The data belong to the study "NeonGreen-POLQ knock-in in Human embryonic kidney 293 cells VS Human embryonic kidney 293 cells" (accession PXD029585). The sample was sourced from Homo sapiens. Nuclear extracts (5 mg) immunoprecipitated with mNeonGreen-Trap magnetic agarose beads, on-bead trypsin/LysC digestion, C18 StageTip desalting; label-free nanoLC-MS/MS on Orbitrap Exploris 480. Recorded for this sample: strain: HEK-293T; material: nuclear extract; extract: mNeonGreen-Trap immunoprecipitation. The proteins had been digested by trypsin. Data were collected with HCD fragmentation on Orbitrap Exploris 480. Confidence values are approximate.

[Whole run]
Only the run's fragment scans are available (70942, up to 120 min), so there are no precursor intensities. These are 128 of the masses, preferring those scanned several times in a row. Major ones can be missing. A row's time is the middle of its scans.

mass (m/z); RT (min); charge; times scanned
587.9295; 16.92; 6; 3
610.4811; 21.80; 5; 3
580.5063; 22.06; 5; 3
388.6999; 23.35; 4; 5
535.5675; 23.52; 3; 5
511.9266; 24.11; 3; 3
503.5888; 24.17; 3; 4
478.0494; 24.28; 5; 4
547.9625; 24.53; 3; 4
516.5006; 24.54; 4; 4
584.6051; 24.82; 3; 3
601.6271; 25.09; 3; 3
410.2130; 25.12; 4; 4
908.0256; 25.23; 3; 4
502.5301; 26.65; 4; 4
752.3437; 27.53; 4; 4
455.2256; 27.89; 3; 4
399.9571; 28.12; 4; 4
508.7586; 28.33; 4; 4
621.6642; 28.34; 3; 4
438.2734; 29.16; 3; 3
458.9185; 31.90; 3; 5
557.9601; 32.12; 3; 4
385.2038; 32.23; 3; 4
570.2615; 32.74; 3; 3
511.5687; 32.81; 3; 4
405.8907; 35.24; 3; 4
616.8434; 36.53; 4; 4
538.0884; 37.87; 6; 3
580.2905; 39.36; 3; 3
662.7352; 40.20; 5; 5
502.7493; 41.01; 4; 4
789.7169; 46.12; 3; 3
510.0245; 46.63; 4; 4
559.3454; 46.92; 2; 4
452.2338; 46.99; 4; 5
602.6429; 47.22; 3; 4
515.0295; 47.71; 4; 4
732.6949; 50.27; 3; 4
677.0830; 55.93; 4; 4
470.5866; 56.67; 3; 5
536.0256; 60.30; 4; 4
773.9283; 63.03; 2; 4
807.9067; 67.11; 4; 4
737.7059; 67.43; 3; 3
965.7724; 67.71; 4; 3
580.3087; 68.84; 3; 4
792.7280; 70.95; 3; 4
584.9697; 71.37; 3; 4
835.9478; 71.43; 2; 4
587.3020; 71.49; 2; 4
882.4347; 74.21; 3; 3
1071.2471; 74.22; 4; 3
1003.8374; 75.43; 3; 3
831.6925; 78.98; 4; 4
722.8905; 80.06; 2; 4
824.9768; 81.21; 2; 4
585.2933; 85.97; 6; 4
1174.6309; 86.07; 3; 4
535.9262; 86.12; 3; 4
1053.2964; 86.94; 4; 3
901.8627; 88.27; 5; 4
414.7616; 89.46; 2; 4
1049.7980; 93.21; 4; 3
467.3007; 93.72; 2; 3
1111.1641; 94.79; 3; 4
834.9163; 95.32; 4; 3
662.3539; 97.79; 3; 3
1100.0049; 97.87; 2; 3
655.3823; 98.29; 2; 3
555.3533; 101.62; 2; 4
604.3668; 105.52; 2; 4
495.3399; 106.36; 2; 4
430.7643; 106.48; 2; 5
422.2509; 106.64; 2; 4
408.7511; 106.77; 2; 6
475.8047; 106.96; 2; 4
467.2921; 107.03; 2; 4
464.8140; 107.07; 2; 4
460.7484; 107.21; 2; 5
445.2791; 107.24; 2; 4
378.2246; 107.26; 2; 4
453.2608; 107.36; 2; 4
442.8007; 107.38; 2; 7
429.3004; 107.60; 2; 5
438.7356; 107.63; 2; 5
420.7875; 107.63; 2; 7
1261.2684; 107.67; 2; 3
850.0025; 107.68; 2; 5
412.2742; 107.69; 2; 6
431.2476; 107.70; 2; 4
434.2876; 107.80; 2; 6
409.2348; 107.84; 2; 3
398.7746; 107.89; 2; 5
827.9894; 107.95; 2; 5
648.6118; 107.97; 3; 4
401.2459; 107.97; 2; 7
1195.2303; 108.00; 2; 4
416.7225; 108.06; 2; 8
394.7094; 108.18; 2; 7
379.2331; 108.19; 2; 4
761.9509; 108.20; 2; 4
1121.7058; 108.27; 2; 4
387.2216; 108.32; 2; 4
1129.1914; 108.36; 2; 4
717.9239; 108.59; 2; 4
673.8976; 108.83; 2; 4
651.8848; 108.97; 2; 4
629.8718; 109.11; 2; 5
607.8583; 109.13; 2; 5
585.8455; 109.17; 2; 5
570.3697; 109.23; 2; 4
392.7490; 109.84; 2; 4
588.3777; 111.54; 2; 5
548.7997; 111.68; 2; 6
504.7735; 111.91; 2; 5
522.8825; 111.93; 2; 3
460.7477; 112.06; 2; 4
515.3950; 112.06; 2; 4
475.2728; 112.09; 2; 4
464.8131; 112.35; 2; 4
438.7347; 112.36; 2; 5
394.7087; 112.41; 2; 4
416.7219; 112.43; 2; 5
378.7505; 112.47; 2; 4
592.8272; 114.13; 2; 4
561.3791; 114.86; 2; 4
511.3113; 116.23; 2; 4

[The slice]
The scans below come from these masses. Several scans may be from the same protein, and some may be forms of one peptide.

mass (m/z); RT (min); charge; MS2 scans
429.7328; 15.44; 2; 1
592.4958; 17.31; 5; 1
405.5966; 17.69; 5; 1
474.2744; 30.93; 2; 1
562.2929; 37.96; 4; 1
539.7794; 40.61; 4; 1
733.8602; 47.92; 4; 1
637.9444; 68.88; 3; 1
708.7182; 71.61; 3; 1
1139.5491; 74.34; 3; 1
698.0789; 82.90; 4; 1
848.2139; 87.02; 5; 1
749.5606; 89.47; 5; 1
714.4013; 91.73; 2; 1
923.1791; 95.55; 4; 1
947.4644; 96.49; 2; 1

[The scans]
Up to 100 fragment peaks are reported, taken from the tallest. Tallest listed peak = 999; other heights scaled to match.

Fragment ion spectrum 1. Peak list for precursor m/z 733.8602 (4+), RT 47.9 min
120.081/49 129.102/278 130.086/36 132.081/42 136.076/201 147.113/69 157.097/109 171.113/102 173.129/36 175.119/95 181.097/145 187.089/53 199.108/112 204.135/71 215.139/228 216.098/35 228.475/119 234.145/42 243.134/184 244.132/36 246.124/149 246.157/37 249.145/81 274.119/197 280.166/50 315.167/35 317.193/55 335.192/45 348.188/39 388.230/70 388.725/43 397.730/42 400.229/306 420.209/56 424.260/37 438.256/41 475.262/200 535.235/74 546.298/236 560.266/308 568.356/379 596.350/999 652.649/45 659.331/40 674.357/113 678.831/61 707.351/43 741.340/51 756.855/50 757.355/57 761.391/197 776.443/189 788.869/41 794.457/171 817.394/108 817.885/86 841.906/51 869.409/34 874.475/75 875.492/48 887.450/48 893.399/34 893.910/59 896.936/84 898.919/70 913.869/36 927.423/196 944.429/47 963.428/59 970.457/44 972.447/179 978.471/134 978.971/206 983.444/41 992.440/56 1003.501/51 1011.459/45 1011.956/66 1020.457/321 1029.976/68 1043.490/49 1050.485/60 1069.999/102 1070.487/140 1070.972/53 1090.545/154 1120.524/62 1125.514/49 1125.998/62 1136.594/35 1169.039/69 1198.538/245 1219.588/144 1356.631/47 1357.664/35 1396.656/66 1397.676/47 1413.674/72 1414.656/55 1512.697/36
Rank 1: RATAPVPTVGEGYGYGHESELSQASAAAR [99%]
Source protein: RNA-binding protein 4 (RBM4, Q9BWF3)
Matched peaks: 136.076 = immonium Y, 171.113 = int(PT-CO), 175.119 = y1, 181.097 = int(PT-H2O), 199.108 = int(PT), 215.139 = int(EL-CO), 216.098 = int(SQ), 243.134 = int(EL), 246.157 = y2, 249.145 = b5++, 317.193 = y3, 388.230 = y4, 388.725 = b8-H2O++, 397.730 = b8++, 400.229 = b4, 438.256 = b9-H2O++, 475.262 = y5, 546.298 = y6, 568.356 = a6, 596.350 = b6, 674.357 = y7, 678.831 = y13++, 761.391 = y8, 776.443 = b8-H2O, 788.869 = y15++, 794.457 = b8, 874.475 = y9, 898.919 = y17++, 927.423 = y18++, 983.444 = y19-NH3++, 1003.501 = y10, 1011.459 = y20-H2O++, 1011.956 = y20-NH3++, 1020.457 = y20++, 1029.976 = b20++, 1069.999 = y21++, 1090.545 = y11, 1120.524 = y22++, 1136.594 = b12, 1169.039 = y23++, 1219.588 = y12, 1356.631 = y13, 1396.656 = y14-NH3, 1413.674 = y14
Probable second peptide in the scan: VGVGTCGIADKPMTQYQDTSK [z=3] - 147.113 = y1, 157.097 = b2, 234.145 = y2, 335.192 = y3, 741.340 = y6, 1198.538 = y10, 1512.697 = y13

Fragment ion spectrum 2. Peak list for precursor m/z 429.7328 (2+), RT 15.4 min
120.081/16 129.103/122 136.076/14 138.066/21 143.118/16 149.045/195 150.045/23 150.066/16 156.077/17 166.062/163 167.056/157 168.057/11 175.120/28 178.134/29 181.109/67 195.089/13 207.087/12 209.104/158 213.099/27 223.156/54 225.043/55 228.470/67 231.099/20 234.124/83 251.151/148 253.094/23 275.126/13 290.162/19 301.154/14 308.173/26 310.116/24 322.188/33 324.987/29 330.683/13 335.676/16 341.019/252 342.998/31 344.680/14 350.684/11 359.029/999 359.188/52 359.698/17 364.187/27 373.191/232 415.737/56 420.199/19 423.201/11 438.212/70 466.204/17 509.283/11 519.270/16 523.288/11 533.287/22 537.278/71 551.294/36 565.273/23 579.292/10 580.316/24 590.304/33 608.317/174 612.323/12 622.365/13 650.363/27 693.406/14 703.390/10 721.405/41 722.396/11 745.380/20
Rank 1: LHAGAAYR [45%] / other [55%]
Source protein: POU domain, class 3, transcription factor 1 (POU3F1, Q03052), if the peptide is right
Matched peaks: 136.076 = immonium Y, 175.120 = y1, 223.156 = a2, 251.151 = b2, 322.188 = b3, 373.191 = y7++, 537.278 = y5, 608.317 = y6, 745.380 = y7

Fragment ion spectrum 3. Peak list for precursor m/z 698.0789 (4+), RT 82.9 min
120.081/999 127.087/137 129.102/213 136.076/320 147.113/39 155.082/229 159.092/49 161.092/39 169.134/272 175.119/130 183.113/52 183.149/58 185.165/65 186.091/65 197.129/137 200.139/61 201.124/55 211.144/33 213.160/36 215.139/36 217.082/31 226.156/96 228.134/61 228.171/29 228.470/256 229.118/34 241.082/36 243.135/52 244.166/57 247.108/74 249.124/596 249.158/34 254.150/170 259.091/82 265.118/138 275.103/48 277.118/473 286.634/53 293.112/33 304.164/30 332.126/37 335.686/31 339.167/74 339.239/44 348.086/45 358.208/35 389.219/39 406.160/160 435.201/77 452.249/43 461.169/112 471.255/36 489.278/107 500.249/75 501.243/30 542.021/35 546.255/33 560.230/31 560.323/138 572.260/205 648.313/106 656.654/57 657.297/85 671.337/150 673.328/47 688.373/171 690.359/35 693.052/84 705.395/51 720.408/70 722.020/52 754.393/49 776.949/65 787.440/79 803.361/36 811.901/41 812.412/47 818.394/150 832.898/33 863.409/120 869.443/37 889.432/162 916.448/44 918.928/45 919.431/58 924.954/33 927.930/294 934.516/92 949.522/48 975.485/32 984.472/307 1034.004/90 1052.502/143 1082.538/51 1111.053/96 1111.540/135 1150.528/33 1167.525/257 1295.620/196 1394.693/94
Rank 1: FEEYGPVIECDIVKDYAFVHMER [99%]
Source protein: RNA-binding protein 4 (RBM4, Q9BWF3) (or a close relative)
Matched peaks: 120.081 = immonium F, 127.087 = int(GP-CO), 136.076 = immonium Y, 155.082 = int(GP), 169.134 = int(PV-CO), 175.119 = y1, 185.165 = int(VI-CO), 197.129 = int(PV), 201.124 = int(DI-CO), 213.160 = int(VI), 215.139 = int(IE-CO), 228.171 = int(VK), 229.118 = int(DI), 241.082 = int(EE-H2O), 243.135 = int(IE), 249.124 = a2, 254.150 = int(GPV), 259.091 = int(EE), 265.118 = int(EY-CO), 275.103 = int(EY-H2O), 277.118 = b2, 286.634 = y4++, 293.112 = int(EY), 304.164 = y2, 332.126 = int(CDI), 348.086 = int(ECD), 406.160 = b3, 435.201 = y3, 461.169 = int(IECD), 572.260 = y4, 648.313 = y10++, 656.654 = y16+++, 657.297 = int(PVIECD), 671.337 = y5, 722.020 = y18+++, 754.393 = y12++, 811.901 = b14++, 818.394 = y6, 863.409 = y14++, 889.432 = y7, 918.928 = y15-H2O++, 919.431 = y15-NH3++, 927.930 = y15++, 984.472 = y16++, 1034.004 = y17++, 1052.502 = y8, 1082.538 = y18++, 1111.053 = y19++, 1295.620 = y10, 1394.693 = y11

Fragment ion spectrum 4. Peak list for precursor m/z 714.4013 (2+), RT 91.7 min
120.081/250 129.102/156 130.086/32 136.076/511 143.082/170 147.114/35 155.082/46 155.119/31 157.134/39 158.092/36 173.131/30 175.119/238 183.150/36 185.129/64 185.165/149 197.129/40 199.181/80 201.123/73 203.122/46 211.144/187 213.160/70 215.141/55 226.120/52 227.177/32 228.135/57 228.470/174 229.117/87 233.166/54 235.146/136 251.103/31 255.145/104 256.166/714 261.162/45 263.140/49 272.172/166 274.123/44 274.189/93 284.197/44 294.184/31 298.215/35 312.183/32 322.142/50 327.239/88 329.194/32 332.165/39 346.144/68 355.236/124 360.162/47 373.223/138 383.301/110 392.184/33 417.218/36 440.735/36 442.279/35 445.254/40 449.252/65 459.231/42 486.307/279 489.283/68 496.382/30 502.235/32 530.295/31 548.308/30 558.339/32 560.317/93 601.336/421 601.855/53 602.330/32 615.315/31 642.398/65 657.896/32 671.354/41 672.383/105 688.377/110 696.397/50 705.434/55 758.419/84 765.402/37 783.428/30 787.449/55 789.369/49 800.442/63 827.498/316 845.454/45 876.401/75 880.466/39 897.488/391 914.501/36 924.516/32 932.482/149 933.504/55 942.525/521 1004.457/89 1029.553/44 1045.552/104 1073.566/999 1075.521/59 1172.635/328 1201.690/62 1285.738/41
Rank 1: AALVMDLIDLTPR [99%]
Source protein: Histone-lysine N-methyltransferase, H3 lysine-36 specific (NSD1, Q96L73)
Matched peaks: 143.082 = b2, 157.134 = int(AL-CO), 158.092 = y1-NH3, 175.119 = y1, 185.129 = int(AL), 185.165 = int(LV-CO), 197.129 = int(LT-H2O), 199.181 = int(LI-CO), 201.123 = int(DL-CO), 213.160 = int(LV), 215.141 = int(LT), 227.177 = int(LI), 229.117 = int(DL), 255.145 = y2-NH3, 256.166 = b3, 272.172 = y2, 284.197 = int(ALV), 327.239 = a4, 346.144 = int(VMD), 355.236 = b4, 360.162 = int(MDL), 373.223 = y3, 459.231 = int(LVMD), 486.307 = y4, 601.336 = y5, 696.397 = y6-H2O, 827.498 = y7, 924.516 = y8-H2O, 942.525 = y8, 1073.566 = y9, 1172.635 = y10

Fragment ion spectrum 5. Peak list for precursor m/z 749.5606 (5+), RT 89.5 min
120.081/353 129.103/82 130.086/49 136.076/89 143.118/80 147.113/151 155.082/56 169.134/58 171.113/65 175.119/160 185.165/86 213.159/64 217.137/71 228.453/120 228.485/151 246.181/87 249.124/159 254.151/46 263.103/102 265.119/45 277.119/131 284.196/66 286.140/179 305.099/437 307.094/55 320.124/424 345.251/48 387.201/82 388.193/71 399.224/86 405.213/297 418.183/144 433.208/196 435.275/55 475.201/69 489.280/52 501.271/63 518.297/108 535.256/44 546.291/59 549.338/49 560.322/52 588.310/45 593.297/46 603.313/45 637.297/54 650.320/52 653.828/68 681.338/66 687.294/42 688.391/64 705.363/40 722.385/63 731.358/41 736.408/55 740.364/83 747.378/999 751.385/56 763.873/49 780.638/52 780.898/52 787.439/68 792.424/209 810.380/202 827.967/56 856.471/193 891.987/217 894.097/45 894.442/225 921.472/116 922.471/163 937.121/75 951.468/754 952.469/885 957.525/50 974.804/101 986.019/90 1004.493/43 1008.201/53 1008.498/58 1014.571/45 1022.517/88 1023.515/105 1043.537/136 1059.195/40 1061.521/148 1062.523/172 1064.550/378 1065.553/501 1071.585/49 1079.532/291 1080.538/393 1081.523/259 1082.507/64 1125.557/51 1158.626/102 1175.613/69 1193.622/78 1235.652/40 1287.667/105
Relative to scan 3, this peptide measures about 954.48 Da heavier. Recurring here: scan 3's b2 and y1. Shifted by that mass, divided by the ion's charge: scan 3's y4++ to 763.873 (y13++ here), y10++ to 1125.557 (y19++ here), y16+++ to 974.804 (y25+++ here).
Rank 1: FEEYGPVIECDIVKDYAFVHMERAEDAVEAIR [90%]
Source protein: RNA-binding protein 4 (RBM4, Q9BWF3) (or a close relative)
Matched peaks: 120.081 = immonium F, 136.076 = immonium Y, 175.119 = y1, 249.124 = a2, 277.119 = b2, 763.873 = y13++, 894.097 = y23+++, 922.471 = y16++, 937.121 = y24+++, 974.804 = y25+++, 1059.195 = y28+++, 1061.521 = y18++, 1125.557 = y19++
Probable second peptide in the scan: FDGLLGFPGGFVDR [z=2] - 263.103 = b2, 320.124 = b3, 433.208 = b4, 546.291 = b5, 603.313 = b6, 747.378 = y7, 951.468 = y9, 1064.550 = y10

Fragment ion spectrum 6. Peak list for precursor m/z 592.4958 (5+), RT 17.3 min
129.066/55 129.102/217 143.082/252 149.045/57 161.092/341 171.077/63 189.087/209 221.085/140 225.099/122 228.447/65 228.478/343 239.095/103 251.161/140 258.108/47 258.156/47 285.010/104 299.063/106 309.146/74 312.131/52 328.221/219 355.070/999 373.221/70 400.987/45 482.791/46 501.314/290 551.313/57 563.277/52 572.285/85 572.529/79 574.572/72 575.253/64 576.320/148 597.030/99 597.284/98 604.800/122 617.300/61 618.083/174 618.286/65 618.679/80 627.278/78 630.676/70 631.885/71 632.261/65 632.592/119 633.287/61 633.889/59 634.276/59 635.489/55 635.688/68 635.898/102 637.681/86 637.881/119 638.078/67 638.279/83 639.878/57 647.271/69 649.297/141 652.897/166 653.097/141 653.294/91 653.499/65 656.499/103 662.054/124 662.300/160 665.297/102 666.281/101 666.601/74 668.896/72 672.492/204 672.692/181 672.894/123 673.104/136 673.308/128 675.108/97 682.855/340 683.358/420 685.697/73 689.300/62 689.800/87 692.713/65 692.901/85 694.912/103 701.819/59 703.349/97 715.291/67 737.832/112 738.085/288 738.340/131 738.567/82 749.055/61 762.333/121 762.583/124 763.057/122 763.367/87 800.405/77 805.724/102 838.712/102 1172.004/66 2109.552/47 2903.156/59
Rank 1: not identified

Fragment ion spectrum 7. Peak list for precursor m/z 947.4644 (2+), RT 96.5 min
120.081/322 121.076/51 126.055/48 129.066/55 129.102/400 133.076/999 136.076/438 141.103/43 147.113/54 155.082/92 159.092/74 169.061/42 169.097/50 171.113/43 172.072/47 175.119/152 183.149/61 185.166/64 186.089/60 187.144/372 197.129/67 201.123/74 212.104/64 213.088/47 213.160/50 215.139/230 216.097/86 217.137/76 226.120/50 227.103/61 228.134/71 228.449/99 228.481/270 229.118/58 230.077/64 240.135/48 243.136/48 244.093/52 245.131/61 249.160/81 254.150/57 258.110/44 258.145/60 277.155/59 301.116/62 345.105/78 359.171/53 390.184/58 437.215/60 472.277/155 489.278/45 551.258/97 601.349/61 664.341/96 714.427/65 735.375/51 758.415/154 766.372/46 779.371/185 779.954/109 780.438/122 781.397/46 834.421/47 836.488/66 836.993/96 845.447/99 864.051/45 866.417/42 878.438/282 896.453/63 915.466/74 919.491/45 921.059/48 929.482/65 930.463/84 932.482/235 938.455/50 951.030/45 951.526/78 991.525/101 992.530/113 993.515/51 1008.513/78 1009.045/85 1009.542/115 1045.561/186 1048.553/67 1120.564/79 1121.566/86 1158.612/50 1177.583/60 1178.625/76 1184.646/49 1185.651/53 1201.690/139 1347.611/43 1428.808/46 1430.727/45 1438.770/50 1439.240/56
Rank 1: no peptide assigned

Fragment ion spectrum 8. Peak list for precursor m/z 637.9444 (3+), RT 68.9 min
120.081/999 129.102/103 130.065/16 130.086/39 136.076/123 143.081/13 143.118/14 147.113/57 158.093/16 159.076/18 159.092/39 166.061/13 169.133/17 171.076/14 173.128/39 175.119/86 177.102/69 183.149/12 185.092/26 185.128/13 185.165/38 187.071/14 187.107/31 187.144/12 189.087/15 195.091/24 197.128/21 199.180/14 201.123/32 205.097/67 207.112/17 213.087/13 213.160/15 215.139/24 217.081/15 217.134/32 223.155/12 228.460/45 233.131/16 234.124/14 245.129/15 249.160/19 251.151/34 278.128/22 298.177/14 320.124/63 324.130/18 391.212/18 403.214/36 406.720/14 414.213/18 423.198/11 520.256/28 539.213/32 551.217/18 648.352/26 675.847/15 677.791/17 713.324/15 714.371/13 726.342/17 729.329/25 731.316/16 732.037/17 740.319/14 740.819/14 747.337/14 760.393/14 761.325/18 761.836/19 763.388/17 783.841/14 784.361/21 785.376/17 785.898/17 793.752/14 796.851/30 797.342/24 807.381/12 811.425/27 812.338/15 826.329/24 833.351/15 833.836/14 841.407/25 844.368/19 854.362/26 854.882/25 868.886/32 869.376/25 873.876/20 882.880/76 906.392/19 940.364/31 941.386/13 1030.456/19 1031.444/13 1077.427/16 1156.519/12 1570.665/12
Rank 1: ELCRDECEVLESDLCR [80%] / other [20%]
Source protein: Tyrosine-protein kinase transmembrane receptor ROR2 (ROR2, Q01974), if the peptide is right
Matched peaks: 158.093 = y1-NH3, 175.119 = y1, 215.139 = a2, 278.128 = y2, 391.212 = y3, 539.213 = b9++, 761.325 = b13++, 783.841 = y13++, 869.376 = b15++, 882.880 = y15-H2O++, 1077.427 = b9

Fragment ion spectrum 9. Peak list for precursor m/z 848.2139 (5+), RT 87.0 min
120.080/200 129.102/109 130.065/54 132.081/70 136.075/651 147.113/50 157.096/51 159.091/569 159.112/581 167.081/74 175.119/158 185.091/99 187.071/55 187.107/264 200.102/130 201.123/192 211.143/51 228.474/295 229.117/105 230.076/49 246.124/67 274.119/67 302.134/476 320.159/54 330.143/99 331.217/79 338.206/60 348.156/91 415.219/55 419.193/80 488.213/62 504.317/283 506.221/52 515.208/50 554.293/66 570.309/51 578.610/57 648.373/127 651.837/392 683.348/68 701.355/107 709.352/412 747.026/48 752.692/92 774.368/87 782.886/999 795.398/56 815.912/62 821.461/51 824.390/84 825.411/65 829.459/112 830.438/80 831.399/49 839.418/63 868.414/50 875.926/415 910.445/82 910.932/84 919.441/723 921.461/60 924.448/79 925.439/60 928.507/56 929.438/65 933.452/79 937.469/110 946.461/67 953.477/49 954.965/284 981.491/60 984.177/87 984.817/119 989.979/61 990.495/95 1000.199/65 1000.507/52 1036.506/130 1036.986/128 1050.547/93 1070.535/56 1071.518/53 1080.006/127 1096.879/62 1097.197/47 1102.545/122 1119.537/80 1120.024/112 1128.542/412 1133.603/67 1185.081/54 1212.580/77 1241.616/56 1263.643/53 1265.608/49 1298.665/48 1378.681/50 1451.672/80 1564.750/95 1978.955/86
Rank 1: SVDLGEDNVTEQTNHIIIPSYASWFDYNCIHVIERR picked at isotope +3 [95%]
Source protein: SWI/SNF complex subunit SMARCC1 (SMARCC1, Q92922)
Matched peaks: 120.080 = immonium F, 136.075 = immonium Y, 157.096 = int(PS-CO), 159.091 = immonium W, 159.112 = a2, 167.081 = int(PS-H2O), 175.119 = y1, 185.091 = int(PS), 187.071 = int(GE), 187.107 = b2, 201.123 = int(VT), 211.143 = int(IP), 229.117 = int(DL), 230.076 = int(DN), 246.124 = int(SW-CO), 274.119 = int(SW), 302.134 = b3, 330.143 = int(PSY-H2O), 331.217 = y2, 348.156 = int(PSY), 415.219 = b4, 419.193 = int(PSYA), 506.221 = int(PSYAS), 570.309 = y9++, 651.837 = y10++, 709.352 = y11++, 752.692 = y18+++, 774.368 = y12-NH3++, 782.886 = y12++, 875.926 = y13++, 910.445 = y14-H2O++, 910.932 = y14-NH3++, 919.441 = y14++, 924.448 = b17-H2O++, 933.452 = b17++, 946.461 = y15-NH3++, 954.965 = y15++, 989.979 = b18++, 1036.506 = y16++, 1080.006 = y17++, 1102.545 = y27+++, 1119.537 = y18-H2O++, 1120.024 = y18-NH3++, 1128.542 = y18++, 1185.081 = y19++, 1241.616 = y20++, 1564.750 = y12, 1978.955 = b18

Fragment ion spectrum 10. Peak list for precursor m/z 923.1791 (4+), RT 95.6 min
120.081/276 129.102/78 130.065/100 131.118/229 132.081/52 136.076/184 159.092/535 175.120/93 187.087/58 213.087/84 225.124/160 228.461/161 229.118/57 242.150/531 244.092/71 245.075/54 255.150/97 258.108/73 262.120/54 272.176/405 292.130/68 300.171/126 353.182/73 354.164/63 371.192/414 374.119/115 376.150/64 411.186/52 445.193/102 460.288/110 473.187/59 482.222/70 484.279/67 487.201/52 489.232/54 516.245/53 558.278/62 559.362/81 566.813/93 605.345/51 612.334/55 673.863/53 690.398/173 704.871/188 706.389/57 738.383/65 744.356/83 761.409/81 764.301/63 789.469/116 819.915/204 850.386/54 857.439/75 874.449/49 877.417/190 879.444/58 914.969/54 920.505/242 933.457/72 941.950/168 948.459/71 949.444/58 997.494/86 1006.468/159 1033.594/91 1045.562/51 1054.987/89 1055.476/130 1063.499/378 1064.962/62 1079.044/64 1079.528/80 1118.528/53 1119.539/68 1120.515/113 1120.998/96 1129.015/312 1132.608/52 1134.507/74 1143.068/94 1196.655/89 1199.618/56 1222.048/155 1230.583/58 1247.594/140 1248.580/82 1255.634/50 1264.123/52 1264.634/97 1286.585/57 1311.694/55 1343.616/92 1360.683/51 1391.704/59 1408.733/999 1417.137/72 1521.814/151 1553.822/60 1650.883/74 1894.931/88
Rank 1: WILDTDIFNEWMNEEDYEVDENRKPVSFR [99%]
Source protein: SWI/SNF complex subunit SMARCC1 (SMARCC1, Q92922)
Matched peaks: 120.081 = immonium F, 136.076 = immonium Y, 159.092 = immonium W, 175.120 = y1, 272.176 = a2, 300.171 = b2, 374.119 = int(EED), 445.193 = int(LDTD), 473.187 = int(EVDE), 566.813 = y9++, 605.345 = y5, 673.863 = y11++, 738.383 = y12++, 744.356 = b6, 819.915 = y13++, 857.439 = b7, 877.417 = y14++, 941.950 = y15++, 1006.468 = y16++, 1054.987 = y17-NH3++, 1063.499 = y17++, 1120.515 = y18-NH3++, 1129.015 = y18++, 1132.608 = y9, 1222.048 = y19++, 1230.583 = b10-NH3, 1247.594 = b10, 1286.585 = y20++, 1343.616 = y21++, 1417.137 = y22++
Probable second peptide in the scan: LQELGAYVDEELPDYIMVMVANKK [z=3] - 242.150 = b2, 371.192 = b3, 460.288 = y4, 484.279 = b4, 612.334 = b6, 690.398 = y6, 789.469 = y7, 920.505 = y8, 1033.594 = y9, 1196.655 = y10, 1408.733 = y12, 1521.814 = y13, 1894.931 = y16

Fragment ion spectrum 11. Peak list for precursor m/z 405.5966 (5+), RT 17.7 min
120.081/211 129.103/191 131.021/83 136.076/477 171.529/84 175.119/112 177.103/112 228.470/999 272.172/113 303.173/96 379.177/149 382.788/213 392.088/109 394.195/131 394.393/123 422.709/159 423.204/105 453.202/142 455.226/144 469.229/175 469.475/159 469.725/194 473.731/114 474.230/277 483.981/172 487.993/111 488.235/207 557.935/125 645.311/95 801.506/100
Rank 1: no reliable match

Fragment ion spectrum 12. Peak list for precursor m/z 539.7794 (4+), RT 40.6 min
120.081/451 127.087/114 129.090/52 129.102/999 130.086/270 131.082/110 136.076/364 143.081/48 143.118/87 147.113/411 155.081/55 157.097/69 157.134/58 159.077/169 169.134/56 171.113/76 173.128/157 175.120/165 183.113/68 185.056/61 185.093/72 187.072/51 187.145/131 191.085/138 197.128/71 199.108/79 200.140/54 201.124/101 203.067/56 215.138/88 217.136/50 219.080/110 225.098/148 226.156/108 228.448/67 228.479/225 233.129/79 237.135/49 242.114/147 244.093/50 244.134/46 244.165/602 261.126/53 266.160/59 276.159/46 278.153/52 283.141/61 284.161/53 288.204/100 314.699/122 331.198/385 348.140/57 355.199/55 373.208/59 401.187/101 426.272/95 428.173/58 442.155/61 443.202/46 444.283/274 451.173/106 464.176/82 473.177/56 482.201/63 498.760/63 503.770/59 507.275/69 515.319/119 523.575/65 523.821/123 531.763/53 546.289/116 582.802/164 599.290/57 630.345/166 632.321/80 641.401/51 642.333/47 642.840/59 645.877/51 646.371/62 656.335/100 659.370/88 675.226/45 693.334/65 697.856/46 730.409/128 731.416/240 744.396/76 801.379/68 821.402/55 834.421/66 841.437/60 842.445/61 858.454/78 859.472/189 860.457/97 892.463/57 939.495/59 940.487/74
Rank 1: ASTLVHKPQSDFTNDALSPK [99%]
Source protein: Histone-lysine N-methyltransferase, H3 lysine-36 specific (NSD1, Q96L73)
Matched peaks: 120.081 = immonium F, 129.102 = y1-H2O, 130.086 = y1-NH3, 131.082 = a2, 147.113 = y1, 157.097 = y3-H2O++, 159.077 = b2, 226.156 = y2-H2O, 242.114 = b3-H2O, 244.165 = y2, 331.198 = y3, 355.199 = b4-H2O, 373.208 = b4, 426.272 = y4-H2O, 444.283 = y4, 515.319 = y5, 582.802 = b11++, 630.345 = y6, 656.335 = b12++, 697.856 = b13-H2O++, 744.396 = y7, 821.402 = b15++, 940.487 = y17-NH3++

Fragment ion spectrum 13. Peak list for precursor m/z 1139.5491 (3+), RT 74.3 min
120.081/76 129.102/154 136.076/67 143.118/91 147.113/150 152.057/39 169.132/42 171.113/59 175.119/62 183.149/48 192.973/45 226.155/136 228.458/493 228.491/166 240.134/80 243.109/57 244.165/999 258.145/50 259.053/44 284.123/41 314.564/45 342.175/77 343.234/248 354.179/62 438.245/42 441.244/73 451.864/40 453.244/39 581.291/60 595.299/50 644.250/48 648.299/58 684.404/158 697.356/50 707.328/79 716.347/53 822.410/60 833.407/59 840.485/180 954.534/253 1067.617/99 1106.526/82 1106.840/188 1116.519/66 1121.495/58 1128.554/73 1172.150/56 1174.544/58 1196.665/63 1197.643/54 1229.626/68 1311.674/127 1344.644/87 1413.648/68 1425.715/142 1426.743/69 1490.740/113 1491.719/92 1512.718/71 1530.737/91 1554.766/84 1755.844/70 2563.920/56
Rank 1: GLSFENGKGPELDSVMNSENDELNGVNQVVPK [99%]
Source protein: Histone-lysine N-methyltransferase, H3 lysine-36 specific (NSD1, Q96L73)
Matched peaks: 120.081 = immonium F, 129.102 = y1-H2O, 143.118 = a2, 147.113 = y1, 171.113 = b2, 226.155 = y2-H2O, 240.134 = b3-H2O, 243.109 = int(NQ), 244.165 = y2, 258.145 = b3, 284.123 = int(GPE), 342.175 = int(VNQ), 343.234 = y3, 441.244 = int(VNQV), 648.299 = b6, 684.404 = y6, 707.328 = b14-H2O++, 716.347 = b14++, 833.407 = b8, 840.485 = y8, 954.534 = y9, 1067.617 = y10, 1116.519 = b11, 1196.665 = y11, 1229.626 = b12, 1311.674 = y12, 1344.644 = b13, 1413.648 = b14-H2O, 1425.715 = y13, 1512.718 = b15-H2O, 1530.737 = b15, 1554.766 = y14, 1755.844 = y16

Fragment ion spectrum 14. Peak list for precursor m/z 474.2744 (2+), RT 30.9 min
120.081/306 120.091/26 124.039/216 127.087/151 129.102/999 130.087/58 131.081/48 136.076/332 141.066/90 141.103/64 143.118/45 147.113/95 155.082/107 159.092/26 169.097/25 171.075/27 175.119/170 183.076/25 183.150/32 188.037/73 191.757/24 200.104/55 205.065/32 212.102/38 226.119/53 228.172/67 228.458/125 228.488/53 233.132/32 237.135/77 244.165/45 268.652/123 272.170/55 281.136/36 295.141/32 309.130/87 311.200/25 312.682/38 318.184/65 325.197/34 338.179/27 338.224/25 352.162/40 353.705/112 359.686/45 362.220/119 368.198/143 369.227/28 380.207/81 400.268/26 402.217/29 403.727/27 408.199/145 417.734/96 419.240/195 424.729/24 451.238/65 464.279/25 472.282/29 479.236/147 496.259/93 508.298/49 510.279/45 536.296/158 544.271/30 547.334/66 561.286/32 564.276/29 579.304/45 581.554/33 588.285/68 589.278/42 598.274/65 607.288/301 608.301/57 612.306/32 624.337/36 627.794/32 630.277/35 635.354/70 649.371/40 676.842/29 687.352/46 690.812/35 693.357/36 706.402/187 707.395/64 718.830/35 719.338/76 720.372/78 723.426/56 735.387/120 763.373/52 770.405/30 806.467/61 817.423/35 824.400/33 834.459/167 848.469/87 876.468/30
Rank 1: not identified

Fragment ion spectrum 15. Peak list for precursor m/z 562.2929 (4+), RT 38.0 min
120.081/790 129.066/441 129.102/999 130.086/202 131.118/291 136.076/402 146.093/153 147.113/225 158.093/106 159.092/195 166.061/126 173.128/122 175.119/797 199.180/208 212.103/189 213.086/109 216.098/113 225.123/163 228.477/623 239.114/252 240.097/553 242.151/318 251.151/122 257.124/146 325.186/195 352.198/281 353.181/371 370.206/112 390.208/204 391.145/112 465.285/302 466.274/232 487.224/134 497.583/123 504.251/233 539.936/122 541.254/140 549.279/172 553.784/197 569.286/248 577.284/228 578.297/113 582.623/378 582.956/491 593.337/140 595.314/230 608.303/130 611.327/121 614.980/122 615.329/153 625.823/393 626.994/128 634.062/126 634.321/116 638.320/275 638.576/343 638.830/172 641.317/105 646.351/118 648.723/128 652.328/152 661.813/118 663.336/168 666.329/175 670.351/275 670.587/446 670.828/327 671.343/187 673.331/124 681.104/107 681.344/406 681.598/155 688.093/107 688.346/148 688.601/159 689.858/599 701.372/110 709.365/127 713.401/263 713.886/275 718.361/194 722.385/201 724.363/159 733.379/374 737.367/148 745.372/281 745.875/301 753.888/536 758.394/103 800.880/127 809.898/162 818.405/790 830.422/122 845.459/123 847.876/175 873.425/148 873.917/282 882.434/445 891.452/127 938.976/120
Rank 1: QQLLQEQQLREQEEYKR [99%]
Source protein: Mitogen-activated protein kinase kinase kinase kinase 4 (MAP4K4, O95819)
Matched peaks: 136.076 = immonium Y, 158.093 = y1-NH3, 175.119 = y1, 239.114 = b2-H2O, 240.097 = b2-NH3, 257.124 = b2, 352.198 = b3-H2O, 353.181 = b3-NH3, 370.206 = b3, 465.285 = b4-H2O, 466.274 = y3, 569.286 = y8++, 578.297 = y4-NH3, 593.337 = b5-H2O, 595.314 = y4, 625.823 = y9++, 681.344 = y10-NH3++, 689.858 = y10++, 722.385 = b6-H2O, 724.363 = y5, 745.372 = y11-NH3++, 745.875 = y11-NH3++ M+1, 753.888 = y11++, 809.898 = y12-NH3++, 818.405 = y12++, 873.425 = y13-H2O++, 873.917 = y13-NH3++, 882.434 = y13++, 938.976 = y14++

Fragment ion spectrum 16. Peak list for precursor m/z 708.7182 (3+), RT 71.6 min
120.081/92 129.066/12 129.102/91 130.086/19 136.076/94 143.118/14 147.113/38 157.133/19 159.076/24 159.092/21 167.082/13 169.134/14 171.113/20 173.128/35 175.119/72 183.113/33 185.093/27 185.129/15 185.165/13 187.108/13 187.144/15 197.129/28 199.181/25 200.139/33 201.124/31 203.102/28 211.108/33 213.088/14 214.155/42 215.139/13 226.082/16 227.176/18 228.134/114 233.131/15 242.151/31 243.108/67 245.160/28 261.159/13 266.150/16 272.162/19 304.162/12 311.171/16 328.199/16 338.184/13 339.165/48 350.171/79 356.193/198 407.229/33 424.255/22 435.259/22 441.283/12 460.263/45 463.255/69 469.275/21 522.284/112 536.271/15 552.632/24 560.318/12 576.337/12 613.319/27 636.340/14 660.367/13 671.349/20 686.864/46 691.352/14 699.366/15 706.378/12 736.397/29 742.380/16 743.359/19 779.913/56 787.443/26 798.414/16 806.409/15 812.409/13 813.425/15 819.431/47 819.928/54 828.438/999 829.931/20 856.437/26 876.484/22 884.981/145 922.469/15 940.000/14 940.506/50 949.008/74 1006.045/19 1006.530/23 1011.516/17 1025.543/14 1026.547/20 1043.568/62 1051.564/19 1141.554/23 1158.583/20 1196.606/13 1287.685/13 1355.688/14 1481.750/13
Rank 1: LNQLPSVTLDAVLQGDRER [99%]
Source protein: Histone-lysine N-methyltransferase, H3 lysine-36 specific (NSD1, Q96L73)
Matched peaks: 143.118 = int(AV-CO), 167.082 = int(PS-H2O), 171.113 = int(AV), 173.128 = int(VT-CO), 175.119 = y1, 183.113 = int(VT-H2O), 185.093 = int(PS), 187.108 = int(SV), 187.144 = int(TL-CO), 197.129 = int(TL-H2O), 200.139 = a2, 201.124 = int(VT), 211.108 = b2-NH3, 214.155 = int(QL-CO), 215.139 = int(TL), 228.134 = b2, 242.151 = int(QL), 243.108 = int(NQ), 304.162 = y2, 328.199 = a3, 338.184 = b3-H2O, 339.165 = b3-NH3, 356.193 = b3, 441.283 = a4, 460.263 = y3, 469.275 = b4, 522.284 = y9++, 613.319 = int(PSVTLD), 636.340 = y11++, 686.864 = y12++, 736.397 = y13++, 779.913 = y14++, 819.431 = y15-H2O++, 819.928 = y15-NH3++, 828.438 = y15++, 884.981 = y16++, 940.000 = y17-H2O++, 940.506 = y17-NH3++, 949.008 = y17++, 1025.543 = y9-H2O, 1043.568 = y9, 1141.554 = y10-NH3, 1158.583 = y10, 1355.688 = y12-NH3

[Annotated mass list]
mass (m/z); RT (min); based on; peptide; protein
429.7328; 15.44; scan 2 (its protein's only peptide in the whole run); LHAGAAYR (only a guess); POU3F1, if the peptide is right (rests on one peptide)
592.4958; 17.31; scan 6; not assigned; -
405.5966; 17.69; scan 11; not assigned; -
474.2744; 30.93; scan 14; not assigned; -
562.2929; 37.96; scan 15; QQLLQEQQLREQEEYKR; MAP4K4
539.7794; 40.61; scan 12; ASTLVHKPQSDFTNDALSPK; NSD1
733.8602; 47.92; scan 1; RATAPVPTVGEGYGYGHESELSQASAAAR; RBM4
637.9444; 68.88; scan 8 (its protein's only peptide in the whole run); ELCRDECEVLESDLCR (uncertain); ROR2, if the peptide is right (rests on one peptide)
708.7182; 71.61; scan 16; LNQLPSVTLDAVLQGDRER; NSD1
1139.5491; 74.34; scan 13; GLSFENGKGPELDSVMNSENDELNGVNQVVPK; NSD1
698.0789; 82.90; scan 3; FEEYGPVIECDIVKDYAFVHMER; RBM4 (or a close relative)
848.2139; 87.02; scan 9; SVDLGEDNVTEQTNHIIIPSYASWFDYNCIHVIERR picked at isotope +3; SMARCC1
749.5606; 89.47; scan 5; FEEYGPVIECDIVKDYAFVHMERAEDAVEAIR; RBM4 (or a close relative)
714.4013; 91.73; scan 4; AALVMDLIDLTPR; NSD1
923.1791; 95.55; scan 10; WILDTDIFNEWMNEEDYEVDENRKPVSFR; SMARCC1
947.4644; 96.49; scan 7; not assigned; -

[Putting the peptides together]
- Scans 1, 3 and 5: 3 peptides of RNA-binding protein 4 (RBM4, Q9BWF3). These scans cover residues 98-129 and 313-341 of its 364 residues. 2 of the peptides could also come from a close relative.
- Scans 4, 12, 13 and 16: 4 peptides of Histone-lysine N-methyltransferase, H3 lysine-36 specific (NSD1, Q96L73). These scans cover residues 735-754, 1056-1074, 1126-1157 and 2452-2464 of its 2696 residues.
- Scans 9 and 10: 2 peptides of SWI/SNF complex subunit SMARCC1 (SMARCC1, Q92922). These scans cover residues 269-297 and 434-469 of its 1105 residues.